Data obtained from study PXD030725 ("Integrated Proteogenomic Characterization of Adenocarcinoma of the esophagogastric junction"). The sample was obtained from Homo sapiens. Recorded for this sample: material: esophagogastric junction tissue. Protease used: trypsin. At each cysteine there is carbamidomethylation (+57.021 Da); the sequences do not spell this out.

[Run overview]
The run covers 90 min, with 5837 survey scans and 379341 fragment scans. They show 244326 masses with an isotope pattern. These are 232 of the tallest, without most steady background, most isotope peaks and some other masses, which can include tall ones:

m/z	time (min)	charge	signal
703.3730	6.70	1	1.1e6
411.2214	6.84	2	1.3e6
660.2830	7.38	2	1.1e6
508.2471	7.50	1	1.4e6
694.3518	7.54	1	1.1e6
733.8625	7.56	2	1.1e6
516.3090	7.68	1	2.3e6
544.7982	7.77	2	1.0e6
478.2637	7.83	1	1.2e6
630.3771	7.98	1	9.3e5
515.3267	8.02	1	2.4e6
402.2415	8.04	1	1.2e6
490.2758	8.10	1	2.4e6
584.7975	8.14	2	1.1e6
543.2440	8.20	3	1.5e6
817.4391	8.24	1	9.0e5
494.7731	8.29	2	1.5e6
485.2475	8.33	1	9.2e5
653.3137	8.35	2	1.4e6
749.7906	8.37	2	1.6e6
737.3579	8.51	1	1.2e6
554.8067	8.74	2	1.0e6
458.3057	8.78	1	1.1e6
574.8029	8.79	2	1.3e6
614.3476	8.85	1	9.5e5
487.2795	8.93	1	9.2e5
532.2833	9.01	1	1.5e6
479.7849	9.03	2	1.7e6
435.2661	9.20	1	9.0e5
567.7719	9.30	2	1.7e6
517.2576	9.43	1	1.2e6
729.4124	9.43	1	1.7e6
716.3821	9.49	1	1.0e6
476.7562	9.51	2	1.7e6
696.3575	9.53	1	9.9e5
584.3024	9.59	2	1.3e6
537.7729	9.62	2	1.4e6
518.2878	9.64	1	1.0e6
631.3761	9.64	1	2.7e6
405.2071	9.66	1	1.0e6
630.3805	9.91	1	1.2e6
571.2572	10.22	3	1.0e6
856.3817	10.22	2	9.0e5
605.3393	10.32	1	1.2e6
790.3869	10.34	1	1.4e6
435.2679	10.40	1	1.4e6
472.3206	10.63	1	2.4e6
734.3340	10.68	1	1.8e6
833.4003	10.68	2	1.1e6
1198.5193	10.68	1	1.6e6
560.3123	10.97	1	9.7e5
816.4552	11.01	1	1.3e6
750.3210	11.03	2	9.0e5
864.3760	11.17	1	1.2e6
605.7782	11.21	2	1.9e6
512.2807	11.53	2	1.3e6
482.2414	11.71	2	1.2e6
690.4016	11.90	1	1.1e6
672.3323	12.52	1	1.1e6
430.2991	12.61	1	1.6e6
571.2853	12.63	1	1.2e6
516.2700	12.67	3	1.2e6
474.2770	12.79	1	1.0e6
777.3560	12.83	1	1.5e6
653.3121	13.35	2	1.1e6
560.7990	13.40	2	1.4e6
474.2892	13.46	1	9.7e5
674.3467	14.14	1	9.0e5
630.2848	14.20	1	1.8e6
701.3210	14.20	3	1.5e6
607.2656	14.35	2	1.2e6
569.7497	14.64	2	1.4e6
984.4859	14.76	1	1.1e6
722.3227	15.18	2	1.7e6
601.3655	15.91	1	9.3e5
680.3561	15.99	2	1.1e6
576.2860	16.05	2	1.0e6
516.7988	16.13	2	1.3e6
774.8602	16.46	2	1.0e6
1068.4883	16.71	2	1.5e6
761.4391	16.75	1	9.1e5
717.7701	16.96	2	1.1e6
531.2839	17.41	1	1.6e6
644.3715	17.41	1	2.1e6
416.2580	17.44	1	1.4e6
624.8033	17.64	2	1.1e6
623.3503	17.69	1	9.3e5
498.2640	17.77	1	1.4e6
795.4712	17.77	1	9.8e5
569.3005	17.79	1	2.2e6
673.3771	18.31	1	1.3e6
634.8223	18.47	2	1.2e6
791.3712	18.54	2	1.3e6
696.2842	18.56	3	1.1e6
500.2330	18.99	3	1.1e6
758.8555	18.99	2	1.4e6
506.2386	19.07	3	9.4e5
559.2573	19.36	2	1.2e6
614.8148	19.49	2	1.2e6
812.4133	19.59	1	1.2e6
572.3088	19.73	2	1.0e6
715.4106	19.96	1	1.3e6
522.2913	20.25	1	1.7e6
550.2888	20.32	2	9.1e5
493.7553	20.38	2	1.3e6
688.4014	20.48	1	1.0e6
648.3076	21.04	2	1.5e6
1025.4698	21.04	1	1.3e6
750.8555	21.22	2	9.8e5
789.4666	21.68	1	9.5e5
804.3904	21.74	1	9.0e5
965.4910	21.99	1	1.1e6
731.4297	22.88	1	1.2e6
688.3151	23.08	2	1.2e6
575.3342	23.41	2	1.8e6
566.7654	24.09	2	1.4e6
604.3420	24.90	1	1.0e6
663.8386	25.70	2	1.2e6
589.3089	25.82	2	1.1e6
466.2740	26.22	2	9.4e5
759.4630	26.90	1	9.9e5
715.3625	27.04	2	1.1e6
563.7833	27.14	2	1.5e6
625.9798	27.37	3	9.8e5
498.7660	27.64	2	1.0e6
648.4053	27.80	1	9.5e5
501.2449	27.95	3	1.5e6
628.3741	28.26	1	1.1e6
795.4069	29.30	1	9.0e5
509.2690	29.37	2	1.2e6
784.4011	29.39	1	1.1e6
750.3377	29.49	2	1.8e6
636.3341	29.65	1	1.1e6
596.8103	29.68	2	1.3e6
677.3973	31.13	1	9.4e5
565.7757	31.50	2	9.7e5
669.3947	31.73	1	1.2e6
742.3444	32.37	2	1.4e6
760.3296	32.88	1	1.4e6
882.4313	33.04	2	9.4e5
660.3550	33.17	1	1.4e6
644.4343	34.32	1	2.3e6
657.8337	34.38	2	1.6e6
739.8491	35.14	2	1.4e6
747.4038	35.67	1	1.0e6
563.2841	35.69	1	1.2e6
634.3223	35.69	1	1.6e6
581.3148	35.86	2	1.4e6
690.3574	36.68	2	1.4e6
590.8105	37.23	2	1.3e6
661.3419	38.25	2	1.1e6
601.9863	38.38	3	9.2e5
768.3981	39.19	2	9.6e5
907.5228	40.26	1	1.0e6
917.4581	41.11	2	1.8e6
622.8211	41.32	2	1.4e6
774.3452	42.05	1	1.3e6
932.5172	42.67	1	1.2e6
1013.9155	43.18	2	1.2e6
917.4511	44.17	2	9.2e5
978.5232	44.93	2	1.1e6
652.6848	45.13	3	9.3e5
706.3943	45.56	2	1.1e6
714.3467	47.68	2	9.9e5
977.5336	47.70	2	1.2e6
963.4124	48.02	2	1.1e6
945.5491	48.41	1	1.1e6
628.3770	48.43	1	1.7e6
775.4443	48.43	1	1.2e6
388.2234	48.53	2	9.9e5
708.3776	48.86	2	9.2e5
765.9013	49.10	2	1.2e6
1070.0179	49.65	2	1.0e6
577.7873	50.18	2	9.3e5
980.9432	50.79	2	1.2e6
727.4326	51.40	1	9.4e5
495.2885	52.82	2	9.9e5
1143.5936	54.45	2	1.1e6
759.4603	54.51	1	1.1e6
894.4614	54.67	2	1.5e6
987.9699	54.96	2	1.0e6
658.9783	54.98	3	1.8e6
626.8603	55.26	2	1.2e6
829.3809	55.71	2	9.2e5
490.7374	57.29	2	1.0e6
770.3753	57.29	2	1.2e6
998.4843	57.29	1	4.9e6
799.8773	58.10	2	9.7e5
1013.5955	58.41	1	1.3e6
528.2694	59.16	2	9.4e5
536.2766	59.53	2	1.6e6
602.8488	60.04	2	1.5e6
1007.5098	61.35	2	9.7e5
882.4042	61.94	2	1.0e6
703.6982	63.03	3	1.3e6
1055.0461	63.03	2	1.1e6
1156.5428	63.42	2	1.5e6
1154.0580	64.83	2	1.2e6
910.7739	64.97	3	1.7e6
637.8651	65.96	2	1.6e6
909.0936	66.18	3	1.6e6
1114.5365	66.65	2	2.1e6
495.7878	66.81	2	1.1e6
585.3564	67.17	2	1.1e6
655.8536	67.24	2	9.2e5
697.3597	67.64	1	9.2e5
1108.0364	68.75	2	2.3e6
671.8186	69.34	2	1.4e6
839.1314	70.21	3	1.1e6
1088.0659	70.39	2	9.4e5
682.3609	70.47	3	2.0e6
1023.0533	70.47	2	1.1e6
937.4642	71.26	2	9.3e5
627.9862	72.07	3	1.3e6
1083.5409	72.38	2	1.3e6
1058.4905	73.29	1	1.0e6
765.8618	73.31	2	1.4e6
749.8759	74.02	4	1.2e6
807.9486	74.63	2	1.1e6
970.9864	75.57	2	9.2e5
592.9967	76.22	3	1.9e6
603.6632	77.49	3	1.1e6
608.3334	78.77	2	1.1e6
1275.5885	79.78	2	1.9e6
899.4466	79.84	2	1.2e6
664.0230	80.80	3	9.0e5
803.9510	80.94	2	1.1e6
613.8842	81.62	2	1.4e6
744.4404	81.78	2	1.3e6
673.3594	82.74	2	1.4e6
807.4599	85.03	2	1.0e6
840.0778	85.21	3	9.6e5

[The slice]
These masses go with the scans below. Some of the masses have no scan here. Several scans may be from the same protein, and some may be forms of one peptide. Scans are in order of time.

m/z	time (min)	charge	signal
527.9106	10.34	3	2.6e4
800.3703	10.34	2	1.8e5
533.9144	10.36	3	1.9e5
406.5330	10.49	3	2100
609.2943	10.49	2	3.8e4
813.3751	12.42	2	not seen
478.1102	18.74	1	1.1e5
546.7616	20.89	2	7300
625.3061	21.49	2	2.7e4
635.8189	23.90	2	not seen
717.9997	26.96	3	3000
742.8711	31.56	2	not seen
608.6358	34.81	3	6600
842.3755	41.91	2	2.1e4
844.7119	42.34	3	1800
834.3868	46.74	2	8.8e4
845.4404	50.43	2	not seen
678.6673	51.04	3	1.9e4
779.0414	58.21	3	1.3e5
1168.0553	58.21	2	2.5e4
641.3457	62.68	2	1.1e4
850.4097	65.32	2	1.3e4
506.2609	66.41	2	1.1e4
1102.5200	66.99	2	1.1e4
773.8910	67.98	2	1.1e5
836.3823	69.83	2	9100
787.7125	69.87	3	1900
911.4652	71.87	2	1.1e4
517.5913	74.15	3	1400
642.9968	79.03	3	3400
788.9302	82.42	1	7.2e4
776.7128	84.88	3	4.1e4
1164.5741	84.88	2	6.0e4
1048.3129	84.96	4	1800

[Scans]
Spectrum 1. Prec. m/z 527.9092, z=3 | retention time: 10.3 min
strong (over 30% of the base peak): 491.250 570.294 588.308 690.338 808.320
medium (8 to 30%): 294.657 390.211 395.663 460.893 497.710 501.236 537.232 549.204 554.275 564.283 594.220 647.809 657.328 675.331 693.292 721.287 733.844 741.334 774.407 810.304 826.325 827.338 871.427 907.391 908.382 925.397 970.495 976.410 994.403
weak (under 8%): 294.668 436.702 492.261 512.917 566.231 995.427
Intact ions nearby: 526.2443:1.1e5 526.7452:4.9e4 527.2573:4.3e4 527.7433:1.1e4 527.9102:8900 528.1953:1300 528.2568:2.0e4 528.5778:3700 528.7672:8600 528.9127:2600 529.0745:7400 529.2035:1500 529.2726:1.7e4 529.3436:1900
Ranked matches:
  DSSGQHVD[Dehydrated]VSPTSQR [0.85]
  another sequence or form [0.15]
Labelled peaks: {"294.657": "y5^2", "390.211": "y3", "395.663": "b8-H2O^2", "491.250": "y4", "497.710": "b10^2", "537.232": "b11-H2O^2", "554.275": "y10^2", "570.294": "y5-H2O", "588.308": "y5", "594.220": "b6-H2O", "657.328": "y6-H2O", "675.331": "y6", "690.338": "y13^2", "693.292": "b7-H2O", "733.844": "y14^2", "774.407": "y7", "808.320": "b8", "871.427": "y8", "907.391": "b9", "970.495": "y9", "976.410": "b10-H2O", "994.403": "b10"}

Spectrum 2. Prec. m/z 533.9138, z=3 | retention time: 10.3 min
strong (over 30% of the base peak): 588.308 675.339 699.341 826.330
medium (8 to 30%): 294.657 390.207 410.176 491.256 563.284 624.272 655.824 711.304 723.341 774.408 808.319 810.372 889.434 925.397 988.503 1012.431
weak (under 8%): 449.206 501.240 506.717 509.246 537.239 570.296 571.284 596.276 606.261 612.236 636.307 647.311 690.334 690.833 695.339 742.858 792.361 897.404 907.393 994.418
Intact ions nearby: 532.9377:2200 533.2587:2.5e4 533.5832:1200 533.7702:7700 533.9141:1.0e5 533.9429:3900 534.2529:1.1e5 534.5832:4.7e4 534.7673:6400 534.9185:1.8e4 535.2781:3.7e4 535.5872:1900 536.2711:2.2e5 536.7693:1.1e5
Compared with scan 1, this peptide measures about 18.01 Da heavier. Shared peaks include scan 1's y3, y4, y5, y5^2, y6 and y7. Shifted by that mass, divided by the ion's charge: that scan's b8 to 826.330, b9 to 925.397, b10 to 1012.431, b10^2 to 506.717, y8 to 889.434.
Ranked matches:
  DSSGQHVDVSPTSQR [0.99]
Labelled peaks: {"294.657": "y5^2", "390.207": "y3", "410.176": "internal SGQH", "491.256": "y4", "506.717": "b10^2", "563.284": "y10^2", "570.296": "y5-H2O", "571.284": "y5-NH3", "588.308": "y5", "612.236": "b6", "647.311": "y12-NH3^2", "655.824": "y12^2", "675.339": "y6", "690.334": "y13-H2O^2", "690.833": "y13-NH3^2", "699.341": "y13^2", "711.304": "b7", "742.858": "y14^2", "774.408": "y7", "808.319": "b8-H2O", "826.330": "b8", "889.434": "y8", "897.404": "a9", "907.393": "b9-H2O", "925.397": "b9", "988.503": "y9", "994.418": "b10-H2O", "1012.431": "b10"}

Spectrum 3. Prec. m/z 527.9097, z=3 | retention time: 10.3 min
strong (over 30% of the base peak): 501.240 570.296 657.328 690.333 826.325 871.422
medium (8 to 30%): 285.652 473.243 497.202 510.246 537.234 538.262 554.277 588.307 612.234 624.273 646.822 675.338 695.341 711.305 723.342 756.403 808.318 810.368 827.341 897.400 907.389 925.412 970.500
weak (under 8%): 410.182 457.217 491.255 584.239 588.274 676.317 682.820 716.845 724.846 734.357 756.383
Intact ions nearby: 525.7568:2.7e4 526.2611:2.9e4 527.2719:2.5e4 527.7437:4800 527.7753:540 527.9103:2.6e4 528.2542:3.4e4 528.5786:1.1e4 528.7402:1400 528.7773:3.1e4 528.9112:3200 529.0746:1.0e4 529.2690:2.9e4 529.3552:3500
Ranked matches: not identified

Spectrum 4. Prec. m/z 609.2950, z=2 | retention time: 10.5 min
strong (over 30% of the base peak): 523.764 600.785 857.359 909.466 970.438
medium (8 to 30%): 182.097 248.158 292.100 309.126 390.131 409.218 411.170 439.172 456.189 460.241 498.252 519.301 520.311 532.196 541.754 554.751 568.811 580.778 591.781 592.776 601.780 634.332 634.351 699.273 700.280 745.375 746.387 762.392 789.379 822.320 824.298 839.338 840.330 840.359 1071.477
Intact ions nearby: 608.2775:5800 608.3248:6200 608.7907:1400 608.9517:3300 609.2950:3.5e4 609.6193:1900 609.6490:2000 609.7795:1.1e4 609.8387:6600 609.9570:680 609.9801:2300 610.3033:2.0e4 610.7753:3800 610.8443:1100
Ranked matches:
  GNHFQDGTITK [0.99]
Labelled peaks: {"248.158": "y2", "292.100": "b3-NH3", "309.126": "b3", "439.172": "b4-NH3", "456.189": "b4", "519.301": "y5", "523.764": "y9^2", "580.778": "y10^2", "600.785": "p-NH3^2", "634.332": "y6", "699.273": "b6", "745.375": "y7-NH3", "762.392": "y7", "839.338": "b8-H2O", "840.330": "b8-NH3", "857.359": "b8", "909.466": "y8", "970.438": "b9", "1071.477": "b10"}

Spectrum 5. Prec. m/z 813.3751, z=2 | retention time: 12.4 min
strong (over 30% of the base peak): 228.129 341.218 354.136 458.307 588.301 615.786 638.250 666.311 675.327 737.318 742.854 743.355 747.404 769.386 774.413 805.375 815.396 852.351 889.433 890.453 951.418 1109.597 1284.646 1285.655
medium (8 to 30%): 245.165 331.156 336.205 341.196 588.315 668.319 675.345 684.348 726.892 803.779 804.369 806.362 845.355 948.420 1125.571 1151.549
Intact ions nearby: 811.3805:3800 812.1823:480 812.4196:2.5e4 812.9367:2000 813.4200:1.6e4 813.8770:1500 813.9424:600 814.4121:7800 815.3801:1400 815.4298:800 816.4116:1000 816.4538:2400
Against scan 2, this peptide measures about 26.02 Da heavier. The peaks in common include that scan's y5, y6, y7, y8 and y14^2. Moved by the same mass: scan 2's b6 to 638.250, b7 to 737.318, b8 to 852.351, b9 to 951.418.
Ranked matches:
  [Delta:H(2)C(2)]-DSSGQHVDVSPTSQR [0.65]
  another sequence or form [0.35]
Labelled peaks: {"588.315": "y5", "638.250": "b6", "675.345": "y6", "737.318": "b7", "742.854": "y14^2", "743.355": "y14^2+i", "774.413": "y7", "804.369": "p-H2O^2", "852.351": "b8", "889.433": "y8", "951.418": "b9", "1125.571": "y10"}

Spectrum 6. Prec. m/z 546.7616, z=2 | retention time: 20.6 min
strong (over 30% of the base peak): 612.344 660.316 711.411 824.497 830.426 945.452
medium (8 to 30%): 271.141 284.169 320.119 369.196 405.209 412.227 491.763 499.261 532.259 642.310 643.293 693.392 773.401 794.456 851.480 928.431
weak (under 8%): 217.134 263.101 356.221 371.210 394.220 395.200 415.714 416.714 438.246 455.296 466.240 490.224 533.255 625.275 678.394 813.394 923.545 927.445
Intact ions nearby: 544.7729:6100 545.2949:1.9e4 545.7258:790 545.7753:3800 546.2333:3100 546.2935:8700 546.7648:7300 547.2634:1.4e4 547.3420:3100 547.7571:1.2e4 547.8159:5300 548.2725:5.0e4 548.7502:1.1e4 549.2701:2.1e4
Ranked matches:
  FDGLQYGHR [0.99]
Labelled peaks: {"263.101": "b2", "320.119": "b3", "369.196": "y3", "405.209": "internal LQY", "415.714": "y7^2", "532.259": "y4", "643.293": "y5-NH3", "660.316": "y5", "773.401": "y6", "813.394": "y7-NH3", "830.426": "y7", "927.445": "y8-H2O", "945.452": "y8"}

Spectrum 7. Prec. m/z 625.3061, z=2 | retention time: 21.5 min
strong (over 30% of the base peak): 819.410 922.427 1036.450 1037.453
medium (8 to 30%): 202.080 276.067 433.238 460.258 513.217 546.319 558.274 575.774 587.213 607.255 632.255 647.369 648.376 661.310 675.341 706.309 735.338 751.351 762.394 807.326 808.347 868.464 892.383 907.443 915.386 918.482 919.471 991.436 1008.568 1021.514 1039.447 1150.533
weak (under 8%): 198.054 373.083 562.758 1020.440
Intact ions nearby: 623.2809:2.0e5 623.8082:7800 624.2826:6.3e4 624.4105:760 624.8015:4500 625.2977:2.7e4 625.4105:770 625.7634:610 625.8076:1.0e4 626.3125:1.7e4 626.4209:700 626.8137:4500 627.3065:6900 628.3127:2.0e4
Ranked matches:
  VLDCDTISQAK [0.99]
Labelled peaks: {"433.238": "y4", "546.319": "y5", "575.774": "y10^2", "647.369": "y6", "762.394": "y7", "922.427": "y8", "1037.453": "y9", "1150.533": "y10"}

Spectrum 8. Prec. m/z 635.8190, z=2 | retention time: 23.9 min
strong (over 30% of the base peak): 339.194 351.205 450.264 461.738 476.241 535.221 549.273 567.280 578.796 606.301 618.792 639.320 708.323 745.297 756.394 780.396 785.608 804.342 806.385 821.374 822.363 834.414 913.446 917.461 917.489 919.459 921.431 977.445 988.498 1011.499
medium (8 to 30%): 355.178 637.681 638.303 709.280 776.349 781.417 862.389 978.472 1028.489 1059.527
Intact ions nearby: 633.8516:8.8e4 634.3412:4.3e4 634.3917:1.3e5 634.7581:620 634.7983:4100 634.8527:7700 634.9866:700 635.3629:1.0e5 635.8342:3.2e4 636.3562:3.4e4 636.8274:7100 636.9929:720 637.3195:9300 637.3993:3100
Ranked matches:
  NPAAHCGLVGFK [0.99]
Labelled peaks: {"351.205": "y3", "450.264": "y4", "578.796": "y11^2", "780.396": "y7", "804.342": "b8-NH3", "821.374": "b8", "917.461": "y8", "977.445": "b10", "988.498": "y9", "1059.527": "y10"}

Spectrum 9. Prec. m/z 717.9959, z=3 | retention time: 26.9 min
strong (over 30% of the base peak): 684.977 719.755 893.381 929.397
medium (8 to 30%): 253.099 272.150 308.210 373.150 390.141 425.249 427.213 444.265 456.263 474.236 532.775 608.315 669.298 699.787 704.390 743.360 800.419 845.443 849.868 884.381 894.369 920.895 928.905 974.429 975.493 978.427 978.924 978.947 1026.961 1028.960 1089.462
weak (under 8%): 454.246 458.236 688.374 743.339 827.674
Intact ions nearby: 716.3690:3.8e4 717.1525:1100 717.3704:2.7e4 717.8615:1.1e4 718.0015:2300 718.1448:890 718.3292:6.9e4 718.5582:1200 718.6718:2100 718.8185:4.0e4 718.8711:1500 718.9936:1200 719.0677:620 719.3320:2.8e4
Ranked matches:
  VPVASCAQHLDCASCLAHR [0.99]
Labelled peaks: {"390.141": "internal ASCA", "684.977": "y18^3", "743.360": "y6", "849.868": "y14^2", "884.381": "y15-H2O^2", "893.381": "y15^2", "920.895": "b17^2", "928.905": "y16^2", "974.429": "y8", "978.427": "y17^2", "978.924": "y17^2+i", "1026.961": "y18^2", "1089.462": "y9"}

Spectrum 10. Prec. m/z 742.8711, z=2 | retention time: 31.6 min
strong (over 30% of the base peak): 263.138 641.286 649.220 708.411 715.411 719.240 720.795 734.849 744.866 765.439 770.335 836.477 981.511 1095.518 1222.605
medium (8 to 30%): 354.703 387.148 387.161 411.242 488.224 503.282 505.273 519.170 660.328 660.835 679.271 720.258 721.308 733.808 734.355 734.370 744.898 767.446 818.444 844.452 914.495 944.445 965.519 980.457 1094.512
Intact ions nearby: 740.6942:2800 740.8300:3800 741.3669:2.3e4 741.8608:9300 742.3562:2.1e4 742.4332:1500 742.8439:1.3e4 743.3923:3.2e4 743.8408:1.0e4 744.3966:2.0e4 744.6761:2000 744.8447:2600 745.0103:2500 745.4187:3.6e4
Ranked matches:
  DSTTVHEPINKPF [0.99]
Labelled peaks: {"263.138": "y2", "387.148": "b4-H2O", "505.273": "y4", "641.286": "b6", "660.328": "b12^2", "660.835": "b12^2+i", "715.411": "y6", "734.355": "p-NH3^2", "770.335": "b7", "844.452": "y7", "980.457": "b9", "981.511": "y8", "1094.512": "b10", "1222.605": "b11"}

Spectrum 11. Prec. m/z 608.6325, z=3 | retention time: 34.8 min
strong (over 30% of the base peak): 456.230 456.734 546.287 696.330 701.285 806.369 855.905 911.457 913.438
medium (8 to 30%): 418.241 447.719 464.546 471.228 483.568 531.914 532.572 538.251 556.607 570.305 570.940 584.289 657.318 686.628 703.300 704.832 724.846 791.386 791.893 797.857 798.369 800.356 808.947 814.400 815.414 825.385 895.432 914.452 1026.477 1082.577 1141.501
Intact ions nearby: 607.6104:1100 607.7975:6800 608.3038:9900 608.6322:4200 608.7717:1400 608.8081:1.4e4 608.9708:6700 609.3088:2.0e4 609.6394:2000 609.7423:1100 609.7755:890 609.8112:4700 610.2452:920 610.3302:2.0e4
Ranked matches:
  IVYGHLDDPAS[Dehydrated]QEIER [0.85]
  another sequence or form [0.15]
Labelled peaks: {"447.719": "y8-NH3^2", "456.230": "y8^2", "456.734": "y8^2+i", "546.287": "y4", "570.305": "b5", "570.940": "y15^3", "657.318": "y5-NH3", "696.330": "y12^2", "724.846": "y13^2", "797.857": "y14-NH3^2", "806.369": "y14^2", "814.400": "y7", "825.385": "b15^2", "855.905": "y15^2", "895.432": "b8-H2O", "911.457": "y8", "913.438": "b8", "1026.477": "y9", "1141.501": "y10"}

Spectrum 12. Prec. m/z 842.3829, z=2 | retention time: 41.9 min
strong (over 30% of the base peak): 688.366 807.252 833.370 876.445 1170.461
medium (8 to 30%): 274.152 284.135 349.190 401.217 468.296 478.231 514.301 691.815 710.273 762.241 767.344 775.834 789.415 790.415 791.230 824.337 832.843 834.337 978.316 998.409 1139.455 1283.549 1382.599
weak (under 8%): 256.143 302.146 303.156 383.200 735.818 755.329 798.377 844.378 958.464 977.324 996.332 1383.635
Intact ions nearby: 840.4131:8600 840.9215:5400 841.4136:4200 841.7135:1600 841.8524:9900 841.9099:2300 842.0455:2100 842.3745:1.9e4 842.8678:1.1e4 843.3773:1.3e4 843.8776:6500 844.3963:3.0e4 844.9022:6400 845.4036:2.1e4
Ranked matches:
  W[Oxidation]VVIGDENYGEGSSR [0.40]
  another sequence or form [0.60]
Labelled peaks: {"274.152": "a2", "284.135": "b2-H2O", "302.146": "b2", "349.190": "y3", "401.217": "b3", "514.301": "b4", "691.815": "y13^2", "755.329": "y7", "833.370": "p-H2O^2", "998.409": "y9", "1170.461": "y11", "1283.549": "y12", "1382.599": "y13"}

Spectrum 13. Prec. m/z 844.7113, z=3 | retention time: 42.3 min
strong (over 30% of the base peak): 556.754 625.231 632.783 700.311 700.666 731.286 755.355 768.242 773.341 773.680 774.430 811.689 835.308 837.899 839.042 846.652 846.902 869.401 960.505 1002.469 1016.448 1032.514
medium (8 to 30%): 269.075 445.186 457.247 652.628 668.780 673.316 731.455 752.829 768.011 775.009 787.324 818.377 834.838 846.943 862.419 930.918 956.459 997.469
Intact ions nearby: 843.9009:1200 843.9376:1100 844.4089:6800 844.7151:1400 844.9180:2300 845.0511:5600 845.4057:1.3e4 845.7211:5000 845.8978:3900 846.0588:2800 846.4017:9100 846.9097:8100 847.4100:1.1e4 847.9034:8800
Ranked matches:
  VDSAEGLHVVLYDCSVGHGDCSR [0.60]
  another sequence or form [0.40]
Labelled peaks: {"625.231": "y11^2", "731.286": "y6", "811.689": "y22^3", "839.042": "p-NH3^3", "930.918": "y16^2"}

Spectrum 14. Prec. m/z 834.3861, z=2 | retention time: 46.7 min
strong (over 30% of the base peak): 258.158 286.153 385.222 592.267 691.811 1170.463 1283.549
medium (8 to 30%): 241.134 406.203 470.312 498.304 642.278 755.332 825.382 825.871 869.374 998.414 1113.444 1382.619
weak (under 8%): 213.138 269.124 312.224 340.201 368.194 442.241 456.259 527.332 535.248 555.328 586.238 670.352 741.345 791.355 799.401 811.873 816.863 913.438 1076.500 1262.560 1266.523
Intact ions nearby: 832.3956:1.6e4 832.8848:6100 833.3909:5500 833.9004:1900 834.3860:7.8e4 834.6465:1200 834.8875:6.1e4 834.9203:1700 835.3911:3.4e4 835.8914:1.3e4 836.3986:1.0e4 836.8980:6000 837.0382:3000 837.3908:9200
Ranked matches:
  WVVIGDENYGEGSSR [0.99]
Labelled peaks: {"258.158": "a2", "286.153": "b2", "385.222": "b3", "406.203": "y4", "470.312": "a4", "498.304": "b4", "527.332": "a5", "535.248": "y5", "555.328": "b5", "592.267": "y6", "642.278": "y12^2", "670.352": "b6", "691.811": "y13^2", "741.345": "y14^2", "755.332": "y7", "799.401": "b7", "825.382": "p-H2O^2", "825.871": "p-NH3^2", "869.374": "y8", "913.438": "b8", "998.414": "y9", "1076.500": "b9", "1113.444": "y10", "1170.463": "y11", "1262.560": "b11", "1266.523": "y12-NH3", "1283.549": "y12", "1382.619": "y13"}

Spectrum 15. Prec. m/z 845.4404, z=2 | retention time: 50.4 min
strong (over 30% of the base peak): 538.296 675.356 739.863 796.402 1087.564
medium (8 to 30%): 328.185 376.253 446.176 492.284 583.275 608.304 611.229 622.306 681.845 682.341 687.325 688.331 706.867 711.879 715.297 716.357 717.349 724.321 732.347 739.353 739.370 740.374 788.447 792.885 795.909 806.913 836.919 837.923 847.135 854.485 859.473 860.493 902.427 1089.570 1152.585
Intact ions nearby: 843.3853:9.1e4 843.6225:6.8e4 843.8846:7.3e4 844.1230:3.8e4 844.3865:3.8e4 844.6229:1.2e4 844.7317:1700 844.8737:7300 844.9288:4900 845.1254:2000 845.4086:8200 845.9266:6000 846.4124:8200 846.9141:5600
Ranked matches:
  VLDFQNNAIHYISR [0.99]
Labelled peaks: {"328.185": "b3", "538.296": "y4", "608.304": "y10^2", "675.356": "y5", "681.845": "y11^2", "682.341": "y11^2+i", "717.349": "b6", "739.370": "y12^2", "788.447": "y6", "795.909": "y13^2", "836.919": "p-NH3^2", "859.473": "y7", "902.427": "b8", "1087.564": "y9", "1152.585": "b10"}

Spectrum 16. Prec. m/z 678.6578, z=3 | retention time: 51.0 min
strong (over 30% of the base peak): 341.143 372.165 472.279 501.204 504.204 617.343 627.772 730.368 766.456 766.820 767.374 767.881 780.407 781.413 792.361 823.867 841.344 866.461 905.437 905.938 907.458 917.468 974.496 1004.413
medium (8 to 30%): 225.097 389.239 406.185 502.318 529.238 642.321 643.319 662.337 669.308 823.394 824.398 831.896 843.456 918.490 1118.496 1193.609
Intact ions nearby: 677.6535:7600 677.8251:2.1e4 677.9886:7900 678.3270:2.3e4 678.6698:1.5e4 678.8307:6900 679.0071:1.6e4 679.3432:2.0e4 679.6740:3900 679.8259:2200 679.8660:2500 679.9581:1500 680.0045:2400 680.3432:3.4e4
Ranked matches:
  SHFEPNEYIHYDLLEK [0.99]
Labelled peaks: {"225.097": "b2", "341.143": "internal EPN", "372.165": "b3", "389.239": "y3", "501.204": "b4", "502.318": "y4", "504.204": "internal PNEY", "529.238": "internal IHYD", "617.343": "y5", "627.772": "b10^2", "766.820": "b12^2", "767.374": "y12^2", "780.407": "y6", "823.394": "y13-NH3^2", "831.896": "y13^2", "841.344": "b7", "905.437": "y14^2", "905.938": "y14^2+i", "917.468": "y7", "1004.413": "b8", "1193.609": "y9"}

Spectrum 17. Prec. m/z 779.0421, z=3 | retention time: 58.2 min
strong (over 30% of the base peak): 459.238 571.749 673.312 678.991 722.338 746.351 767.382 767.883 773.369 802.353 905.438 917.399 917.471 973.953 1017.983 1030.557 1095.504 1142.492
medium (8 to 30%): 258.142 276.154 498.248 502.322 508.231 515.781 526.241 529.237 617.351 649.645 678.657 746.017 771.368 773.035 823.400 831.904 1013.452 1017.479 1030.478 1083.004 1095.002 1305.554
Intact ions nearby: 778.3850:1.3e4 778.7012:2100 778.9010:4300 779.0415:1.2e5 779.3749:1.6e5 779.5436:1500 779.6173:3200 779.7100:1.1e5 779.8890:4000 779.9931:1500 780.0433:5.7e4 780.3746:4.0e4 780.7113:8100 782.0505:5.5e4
Compared with scan 16, the neutral mass is about 301.15 Da heavier. The peaks in common include that scan's y4, y5, y7, y12^2, y13^2 and y14^2. Moved by the same mass: scan 16's b2 to 526.241 (b5 here), b3 to 673.312 (b6 here), b4 to 802.353 (b7 here), b7 to 1142.492 (b10 here), b8 to 1305.554 (b11 here).
Ranked matches:
  VAMSHFEPNEYIHYDLLEK [0.99]
Labelled peaks: {"258.142": "y2-H2O", "276.154": "y2", "459.238": "y7^2", "498.248": "a5", "502.322": "y4", "508.231": "b5-H2O", "515.781": "y8^2", "526.241": "b5", "529.237": "internal IHYD", "571.749": "b10^2", "617.351": "y5", "673.312": "b6", "678.657": "y16^3", "678.991": "y16^3+i", "722.338": "y17^3", "746.017": "y18^3", "746.351": "y18^3+i", "767.382": "y12^2", "767.883": "y12^2+i", "773.035": "p-H2O^3", "773.369": "p-NH3^3", "802.353": "b7", "831.904": "y13^2", "905.438": "y14^2", "917.399": "b15^2", "917.471": "y7", "1013.452": "b9", "1017.479": "y16^2", "1017.983": "y16^2+i", "1030.478": "b17^2", "1030.557": "y8", "1083.004": "y17^2", "1095.002": "b18^2", "1095.504": "b18^2+i", "1142.492": "b10", "1305.554": "b11"}

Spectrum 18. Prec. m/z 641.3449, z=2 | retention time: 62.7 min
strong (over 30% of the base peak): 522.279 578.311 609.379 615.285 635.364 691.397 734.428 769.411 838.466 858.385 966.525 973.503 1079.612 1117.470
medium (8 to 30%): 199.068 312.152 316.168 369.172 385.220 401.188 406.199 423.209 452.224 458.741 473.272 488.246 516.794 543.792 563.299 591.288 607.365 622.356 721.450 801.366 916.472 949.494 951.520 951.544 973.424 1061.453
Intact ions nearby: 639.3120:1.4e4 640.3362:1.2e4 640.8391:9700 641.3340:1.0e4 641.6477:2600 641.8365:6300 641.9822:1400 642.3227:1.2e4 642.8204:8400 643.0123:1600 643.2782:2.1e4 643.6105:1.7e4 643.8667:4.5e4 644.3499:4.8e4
Ranked matches:
  AMLQFISSGLSK [0.90]
Labelled peaks: {"316.168": "b3", "473.272": "y5-H2O", "563.299": "a5", "578.311": "y6", "591.288": "b5", "691.397": "y7", "838.466": "y8", "949.494": "y9-NH3", "966.525": "y9", "1079.612": "y10"}

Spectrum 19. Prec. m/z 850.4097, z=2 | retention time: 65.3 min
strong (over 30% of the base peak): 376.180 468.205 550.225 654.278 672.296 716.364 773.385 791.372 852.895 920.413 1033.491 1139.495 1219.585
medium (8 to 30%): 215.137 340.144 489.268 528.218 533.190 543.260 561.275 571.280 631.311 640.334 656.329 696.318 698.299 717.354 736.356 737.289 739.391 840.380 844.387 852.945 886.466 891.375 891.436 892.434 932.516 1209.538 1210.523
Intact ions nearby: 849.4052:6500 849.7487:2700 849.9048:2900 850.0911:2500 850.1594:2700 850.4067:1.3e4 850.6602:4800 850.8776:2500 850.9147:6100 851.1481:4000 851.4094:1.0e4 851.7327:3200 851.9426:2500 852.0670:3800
Ranked matches: not identified

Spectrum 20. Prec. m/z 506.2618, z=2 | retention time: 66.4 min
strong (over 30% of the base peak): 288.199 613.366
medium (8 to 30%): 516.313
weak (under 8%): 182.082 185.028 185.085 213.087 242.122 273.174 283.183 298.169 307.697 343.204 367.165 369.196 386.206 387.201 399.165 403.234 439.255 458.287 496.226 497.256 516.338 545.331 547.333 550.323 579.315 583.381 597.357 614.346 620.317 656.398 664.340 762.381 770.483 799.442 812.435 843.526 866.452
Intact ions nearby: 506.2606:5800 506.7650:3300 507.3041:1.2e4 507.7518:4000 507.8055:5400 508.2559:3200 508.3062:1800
Ranked matches:
  [Delta:H(2)C(2)]-EGWPLDIR [0.85]
  another sequence or form [0.15]
Labelled peaks: {"213.087": "b2", "288.199": "y2", "386.206": "y3-NH3", "399.165": "b3", "403.234": "y3", "439.255": "internal PLDI", "496.226": "b4", "497.256": "p-H2O^2", "516.313": "y4", "613.366": "y5", "799.442": "y6"}

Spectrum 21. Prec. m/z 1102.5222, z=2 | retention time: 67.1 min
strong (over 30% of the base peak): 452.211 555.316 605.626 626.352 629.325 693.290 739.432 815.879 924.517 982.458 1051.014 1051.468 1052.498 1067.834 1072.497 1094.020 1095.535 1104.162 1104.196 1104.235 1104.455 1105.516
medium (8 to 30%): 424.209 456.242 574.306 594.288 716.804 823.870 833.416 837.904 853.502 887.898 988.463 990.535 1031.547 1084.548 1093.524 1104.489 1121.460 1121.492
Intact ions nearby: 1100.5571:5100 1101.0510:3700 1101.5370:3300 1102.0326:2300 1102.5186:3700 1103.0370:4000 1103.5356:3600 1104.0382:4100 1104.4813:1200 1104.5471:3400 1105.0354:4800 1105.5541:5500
Ranked matches:
  DLGGIVLANACGPCIGQW[Dioxidation]DR [0.35]
  another sequence or form [0.65]
Labelled peaks: {"456.242": "b5", "555.316": "b6", "693.290": "y5", "739.432": "b8", "924.517": "b10", "988.463": "y18^2", "1084.548": "b11", "1093.524": "p-H2O^2", "1094.020": "p-H2O^2+i"}

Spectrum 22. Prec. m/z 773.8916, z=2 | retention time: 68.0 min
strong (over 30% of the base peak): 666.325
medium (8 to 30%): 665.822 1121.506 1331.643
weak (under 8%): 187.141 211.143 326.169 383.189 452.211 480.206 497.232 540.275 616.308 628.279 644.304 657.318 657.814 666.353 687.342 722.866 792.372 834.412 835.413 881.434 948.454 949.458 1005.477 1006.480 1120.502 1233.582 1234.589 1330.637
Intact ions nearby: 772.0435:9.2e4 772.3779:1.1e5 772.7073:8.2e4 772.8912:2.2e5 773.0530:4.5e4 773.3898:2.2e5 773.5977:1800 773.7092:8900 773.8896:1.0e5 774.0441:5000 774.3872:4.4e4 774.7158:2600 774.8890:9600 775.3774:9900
Ranked matches: unknown
Several fragments fit a peptide of similar m/z: TIPIDGNFFTYTR, 2+, precursor 772.89. Ions: y4 540.275, y5 687.342, y6 834.412, y7 948.454, y8 1005.477, y9 1120.502, y10 1233.582, y11 1330.637

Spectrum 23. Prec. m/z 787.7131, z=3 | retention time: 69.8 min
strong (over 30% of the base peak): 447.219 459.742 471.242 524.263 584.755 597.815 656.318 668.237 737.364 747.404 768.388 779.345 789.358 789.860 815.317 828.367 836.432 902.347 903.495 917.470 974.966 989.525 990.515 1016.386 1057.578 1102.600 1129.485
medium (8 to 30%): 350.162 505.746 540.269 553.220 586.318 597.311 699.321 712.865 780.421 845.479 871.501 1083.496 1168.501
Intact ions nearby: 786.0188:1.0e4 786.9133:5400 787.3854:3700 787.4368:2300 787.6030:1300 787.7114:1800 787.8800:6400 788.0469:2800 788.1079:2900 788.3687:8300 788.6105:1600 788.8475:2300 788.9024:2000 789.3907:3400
Ranked matches:
  [Delta:H(2)C(2)]-VAMSHFEPNEYIHYDLLEK [0.25]
  another sequence or form [0.75]
Labelled peaks: {"350.162": "b6^2", "584.755": "b10^2", "597.311": "y9^2", "597.815": "y9^2+i", "699.321": "b6", "828.367": "b7", "917.470": "y7", "1168.501": "b10"}

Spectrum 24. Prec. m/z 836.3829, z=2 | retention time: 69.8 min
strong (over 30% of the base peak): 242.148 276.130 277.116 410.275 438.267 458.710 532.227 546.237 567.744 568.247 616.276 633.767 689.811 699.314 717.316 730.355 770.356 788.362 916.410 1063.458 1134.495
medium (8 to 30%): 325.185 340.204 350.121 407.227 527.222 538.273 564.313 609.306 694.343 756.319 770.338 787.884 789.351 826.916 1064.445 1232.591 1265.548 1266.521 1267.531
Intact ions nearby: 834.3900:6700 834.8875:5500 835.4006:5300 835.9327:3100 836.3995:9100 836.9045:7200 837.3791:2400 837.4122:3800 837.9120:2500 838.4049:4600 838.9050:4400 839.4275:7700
Ranked matches:
  VAMQDATAQM[Oxidation]AMLQF [0.99]
Labelled peaks: {"277.116": "y2-NH3", "350.121": "internal M[Oxidation]AM", "407.227": "y3", "527.222": "b5-H2O", "538.273": "y4", "609.306": "y5", "616.276": "b6", "699.314": "b7-H2O", "717.316": "b7", "770.356": "b8-H2O", "788.362": "b8", "916.410": "b9", "1063.458": "b10", "1134.495": "b11", "1265.548": "b12"}

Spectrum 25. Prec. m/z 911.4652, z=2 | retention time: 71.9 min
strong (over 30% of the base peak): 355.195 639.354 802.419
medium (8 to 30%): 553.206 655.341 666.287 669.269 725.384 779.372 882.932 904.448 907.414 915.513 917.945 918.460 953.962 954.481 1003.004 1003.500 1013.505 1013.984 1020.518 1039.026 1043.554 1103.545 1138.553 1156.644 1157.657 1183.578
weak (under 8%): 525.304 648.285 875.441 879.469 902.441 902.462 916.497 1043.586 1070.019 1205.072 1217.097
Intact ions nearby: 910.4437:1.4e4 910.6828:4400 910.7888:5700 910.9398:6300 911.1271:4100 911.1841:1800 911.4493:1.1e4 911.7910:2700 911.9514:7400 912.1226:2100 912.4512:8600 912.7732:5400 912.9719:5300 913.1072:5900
Ranked matches:
  M[Oxidation]GGFGSIIQLYPGGGPVR [0.90]
Labelled peaks: {"553.206": "b6", "639.354": "y7", "648.285": "b7-H2O", "666.287": "b7", "779.372": "b8", "802.419": "y8", "879.469": "p-CH4SO^2", "902.462": "p-H2O^2", "1003.500": "b10-NH3", "1020.518": "b10", "1043.554": "y10", "1156.644": "y11", "1157.657": "y11+i", "1183.578": "b11"}

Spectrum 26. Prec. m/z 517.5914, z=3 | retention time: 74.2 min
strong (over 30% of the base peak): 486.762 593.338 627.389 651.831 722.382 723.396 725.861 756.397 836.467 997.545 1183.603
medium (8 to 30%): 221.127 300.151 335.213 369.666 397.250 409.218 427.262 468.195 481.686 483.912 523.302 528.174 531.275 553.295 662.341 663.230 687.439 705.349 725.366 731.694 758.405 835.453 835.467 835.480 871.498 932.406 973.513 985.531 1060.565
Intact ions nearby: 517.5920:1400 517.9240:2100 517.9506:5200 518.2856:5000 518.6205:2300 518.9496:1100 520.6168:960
Ranked matches:
  TFGWSHLEALFSR [0.99]
Labelled peaks: {"221.127": "a2", "409.218": "y3", "468.195": "internal GWSH", "483.912": "y12^3", "486.762": "y8^2", "593.338": "y5", "651.831": "y11^2", "705.349": "y6-NH3", "722.382": "y6", "725.366": "y12^2", "835.467": "y7"}

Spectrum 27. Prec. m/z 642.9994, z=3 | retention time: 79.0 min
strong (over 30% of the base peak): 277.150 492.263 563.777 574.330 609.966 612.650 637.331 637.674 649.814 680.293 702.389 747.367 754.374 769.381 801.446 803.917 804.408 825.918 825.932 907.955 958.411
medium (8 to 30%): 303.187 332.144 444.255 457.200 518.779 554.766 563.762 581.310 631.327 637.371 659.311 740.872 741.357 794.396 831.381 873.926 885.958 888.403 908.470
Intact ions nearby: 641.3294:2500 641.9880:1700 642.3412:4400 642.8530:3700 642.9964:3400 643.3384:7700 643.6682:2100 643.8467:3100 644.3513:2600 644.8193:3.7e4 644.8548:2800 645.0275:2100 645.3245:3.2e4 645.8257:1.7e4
Ranked matches:
  LYIGLAGLATDVQTVAQR, carrying a calcium ion in place of two protons (+37.947 Da) at an undetermined site [0.40]
  another sequence or form [0.60]
Labelled peaks: {"277.150": "b2", "554.766": "y10-H2O^2", "563.762": "y10^2", "574.330": "y5", "637.331": "p-NH3^3", "702.389": "y6", "740.872": "y14^2", "769.381": "y15^2", "801.446": "y7", "825.932": "y16^2"}

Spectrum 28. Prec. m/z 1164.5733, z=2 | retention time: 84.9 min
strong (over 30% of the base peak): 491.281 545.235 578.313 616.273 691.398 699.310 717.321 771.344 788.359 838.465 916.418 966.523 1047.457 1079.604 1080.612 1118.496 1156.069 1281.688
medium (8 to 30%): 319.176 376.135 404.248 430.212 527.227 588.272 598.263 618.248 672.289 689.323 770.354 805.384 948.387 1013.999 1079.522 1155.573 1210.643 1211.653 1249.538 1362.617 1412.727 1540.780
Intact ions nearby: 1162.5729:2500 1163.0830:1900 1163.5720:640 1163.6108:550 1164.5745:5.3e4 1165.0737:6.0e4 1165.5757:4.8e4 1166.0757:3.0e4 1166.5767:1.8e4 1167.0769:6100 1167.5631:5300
Against scan 18, the neutral mass is about 1046.46 Da heavier. The peaks in common include that scan's y6, y7, y8, y9 and y10. Shifted by that mass: scan 18's b3 to 1362.617 (b13 here).
Ranked matches:
  VAMQDATAQMAMLQFISSGLSK [0.99]
Labelled peaks: {"404.248": "y4", "430.212": "b4", "491.281": "y5", "527.227": "b5-H2O", "545.235": "b5", "578.313": "y6", "598.263": "b6-H2O", "616.273": "b6", "689.323": "a7", "691.398": "y7", "699.310": "b7-H2O", "717.321": "b7", "770.354": "b8-H2O", "788.359": "b8", "838.465": "y8", "916.418": "b9", "966.523": "y9", "1013.999": "y19^2", "1047.457": "b10", "1079.522": "y20^2", "1079.604": "y10", "1080.612": "y10+i", "1118.496": "b11", "1155.573": "p-H2O^2", "1156.069": "p-H2O^2+i", "1210.643": "y11", "1249.538": "b12", "1281.688": "y12", "1362.617": "b13", "1412.727": "y13", "1540.780": "y14"}

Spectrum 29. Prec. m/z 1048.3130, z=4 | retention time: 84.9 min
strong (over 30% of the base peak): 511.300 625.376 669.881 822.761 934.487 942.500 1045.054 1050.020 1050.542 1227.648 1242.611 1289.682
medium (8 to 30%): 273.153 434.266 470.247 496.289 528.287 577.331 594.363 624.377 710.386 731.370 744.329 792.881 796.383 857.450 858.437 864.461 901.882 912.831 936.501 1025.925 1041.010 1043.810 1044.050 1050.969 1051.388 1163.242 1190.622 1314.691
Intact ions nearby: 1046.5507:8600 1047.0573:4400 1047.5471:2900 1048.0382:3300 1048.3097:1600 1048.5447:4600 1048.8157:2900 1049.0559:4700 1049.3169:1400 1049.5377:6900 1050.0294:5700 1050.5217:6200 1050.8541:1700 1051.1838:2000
Ranked matches:
  HLFLIQTGISNLEFIPVHNLENLESLYLGSNHISSIK [0.60]
  another sequence or form [0.40]
Labelled peaks: {"434.266": "y4", "511.300": "b4", "528.287": "y10^2", "624.377": "b5", "942.500": "y9", "1043.810": "p-H2O^4", "1044.050": "p-NH3^4", "1314.691": "y12-NH3"}

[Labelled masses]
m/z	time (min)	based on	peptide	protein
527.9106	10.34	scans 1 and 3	DSSGQHVD[Dehydrated]VSPTSQR	ACO2
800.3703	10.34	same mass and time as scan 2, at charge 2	DSSGQHVDVSPTSQR	ACO2
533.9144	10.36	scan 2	DSSGQHVDVSPTSQR	ACO2
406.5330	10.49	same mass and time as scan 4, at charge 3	GNHFQDGTITK	CD180
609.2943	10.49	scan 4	GNHFQDGTITK	CD180
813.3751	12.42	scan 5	[Delta:H(2)C(2)]-DSSGQHVDVSPTSQR (uncertain)	ACO2, if the peptide is right
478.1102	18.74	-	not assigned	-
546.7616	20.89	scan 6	FDGLQYGHR	QRSL1
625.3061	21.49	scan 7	VLDCDTISQAK	PLXNB1
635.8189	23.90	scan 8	NPAAHCGLVGFK	QRSL1
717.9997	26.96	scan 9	VPVASCAQHLDCASCLAHR	PLXNB1
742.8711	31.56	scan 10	DSTTVHEPINKPF	QRSL1
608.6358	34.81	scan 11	IVYGHLDDPAS[Dehydrated]QEIER	ACO2
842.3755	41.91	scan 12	W[Oxidation]VVIGDENYGEGSSR (only a guess)	ACO2, if the peptide is right
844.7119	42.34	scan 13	VDSAEGLHVVLYDCSVGHGDCSR (uncertain)	PLXNB1, if the peptide is right
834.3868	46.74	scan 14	WVVIGDENYGEGSSR	ACO2
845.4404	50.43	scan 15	VLDFQNNAIHYISR	CD180
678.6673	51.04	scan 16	SHFEPNEYIHYDLLEK	ACO2
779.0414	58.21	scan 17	VAMSHFEPNEYIHYDLLEK	ACO2
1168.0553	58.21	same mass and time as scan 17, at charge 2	VAMSHFEPNEYIHYDLLEK	ACO2
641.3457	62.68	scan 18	AMLQFISSGLSK	ACO2
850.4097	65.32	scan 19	not assigned	-
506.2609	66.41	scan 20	[Delta:H(2)C(2)]-EGWPLDIR	ACO2
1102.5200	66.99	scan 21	DLGGIVLANACGPCIGQW[Dioxidation]DR (only a guess)	ACO2, if the peptide is right
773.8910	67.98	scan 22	not assigned	-
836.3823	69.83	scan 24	VAMQDATAQM[Oxidation]AMLQF	ACO2
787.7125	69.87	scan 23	[Delta:H(2)C(2)]-VAMSHFEPNEYIHYDLLEK (only a guess)	ACO2, if the peptide is right
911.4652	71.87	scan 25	M[Oxidation]GGFGSIIQLYPGGGPVR	TRMT6
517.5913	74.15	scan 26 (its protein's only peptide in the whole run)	TFGWSHLEALFSR	SP140 (rests on one peptide)
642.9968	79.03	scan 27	LYIGLAGLATDVQTVAQR and a calcium ion in place of two protons (+37.947 Da), position not fixed by the fragments (only a guess)	PSMB3, if the peptide is right
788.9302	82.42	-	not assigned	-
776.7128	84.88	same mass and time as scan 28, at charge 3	VAMQDATAQMAMLQFISSGLSK	ACO2
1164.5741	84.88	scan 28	VAMQDATAQMAMLQFISSGLSK	ACO2
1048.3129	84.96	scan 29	HLFLIQTGISNLEFIPVHNLENLESLYLGSNHISSIK (uncertain)	CD180, if the peptide is right

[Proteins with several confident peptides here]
- Scans 1, 2, 11, 14, 16, 17, 18, 20, 24 and 28: 9 peptides of Aconitate hydratase, mitochondrial (ACO2, Q99798). These scans cover residues 32-50, 69-84, 96-117, 371-378, 550-564 and 657-671 of its 780 residues. Scans 5, 12, 21 and 23 may belong here too.
- Scans 4 and 15: 2 peptides of CD180 antigen (CD180, Q99467). These scans cover residues 177-190 and 478-488 of its 661 residues. Scan 29 may belong here too.
- Scans 6, 8 and 10: 3 peptides of Glutamyl-tRNA(Gln) amidotransferase subunit A, mitochondrial (QRSL1, Q9H0R6). These scans cover residues 198-209, 254-266 and 342-350 of its 528 residues.
- Scans 7 and 9: 2 peptides of Plexin-B1 (PLXNB1, O43157). These scans cover residues 477-495 and 1771-1781 of its 2135 residues. Scan 13 may belong here too.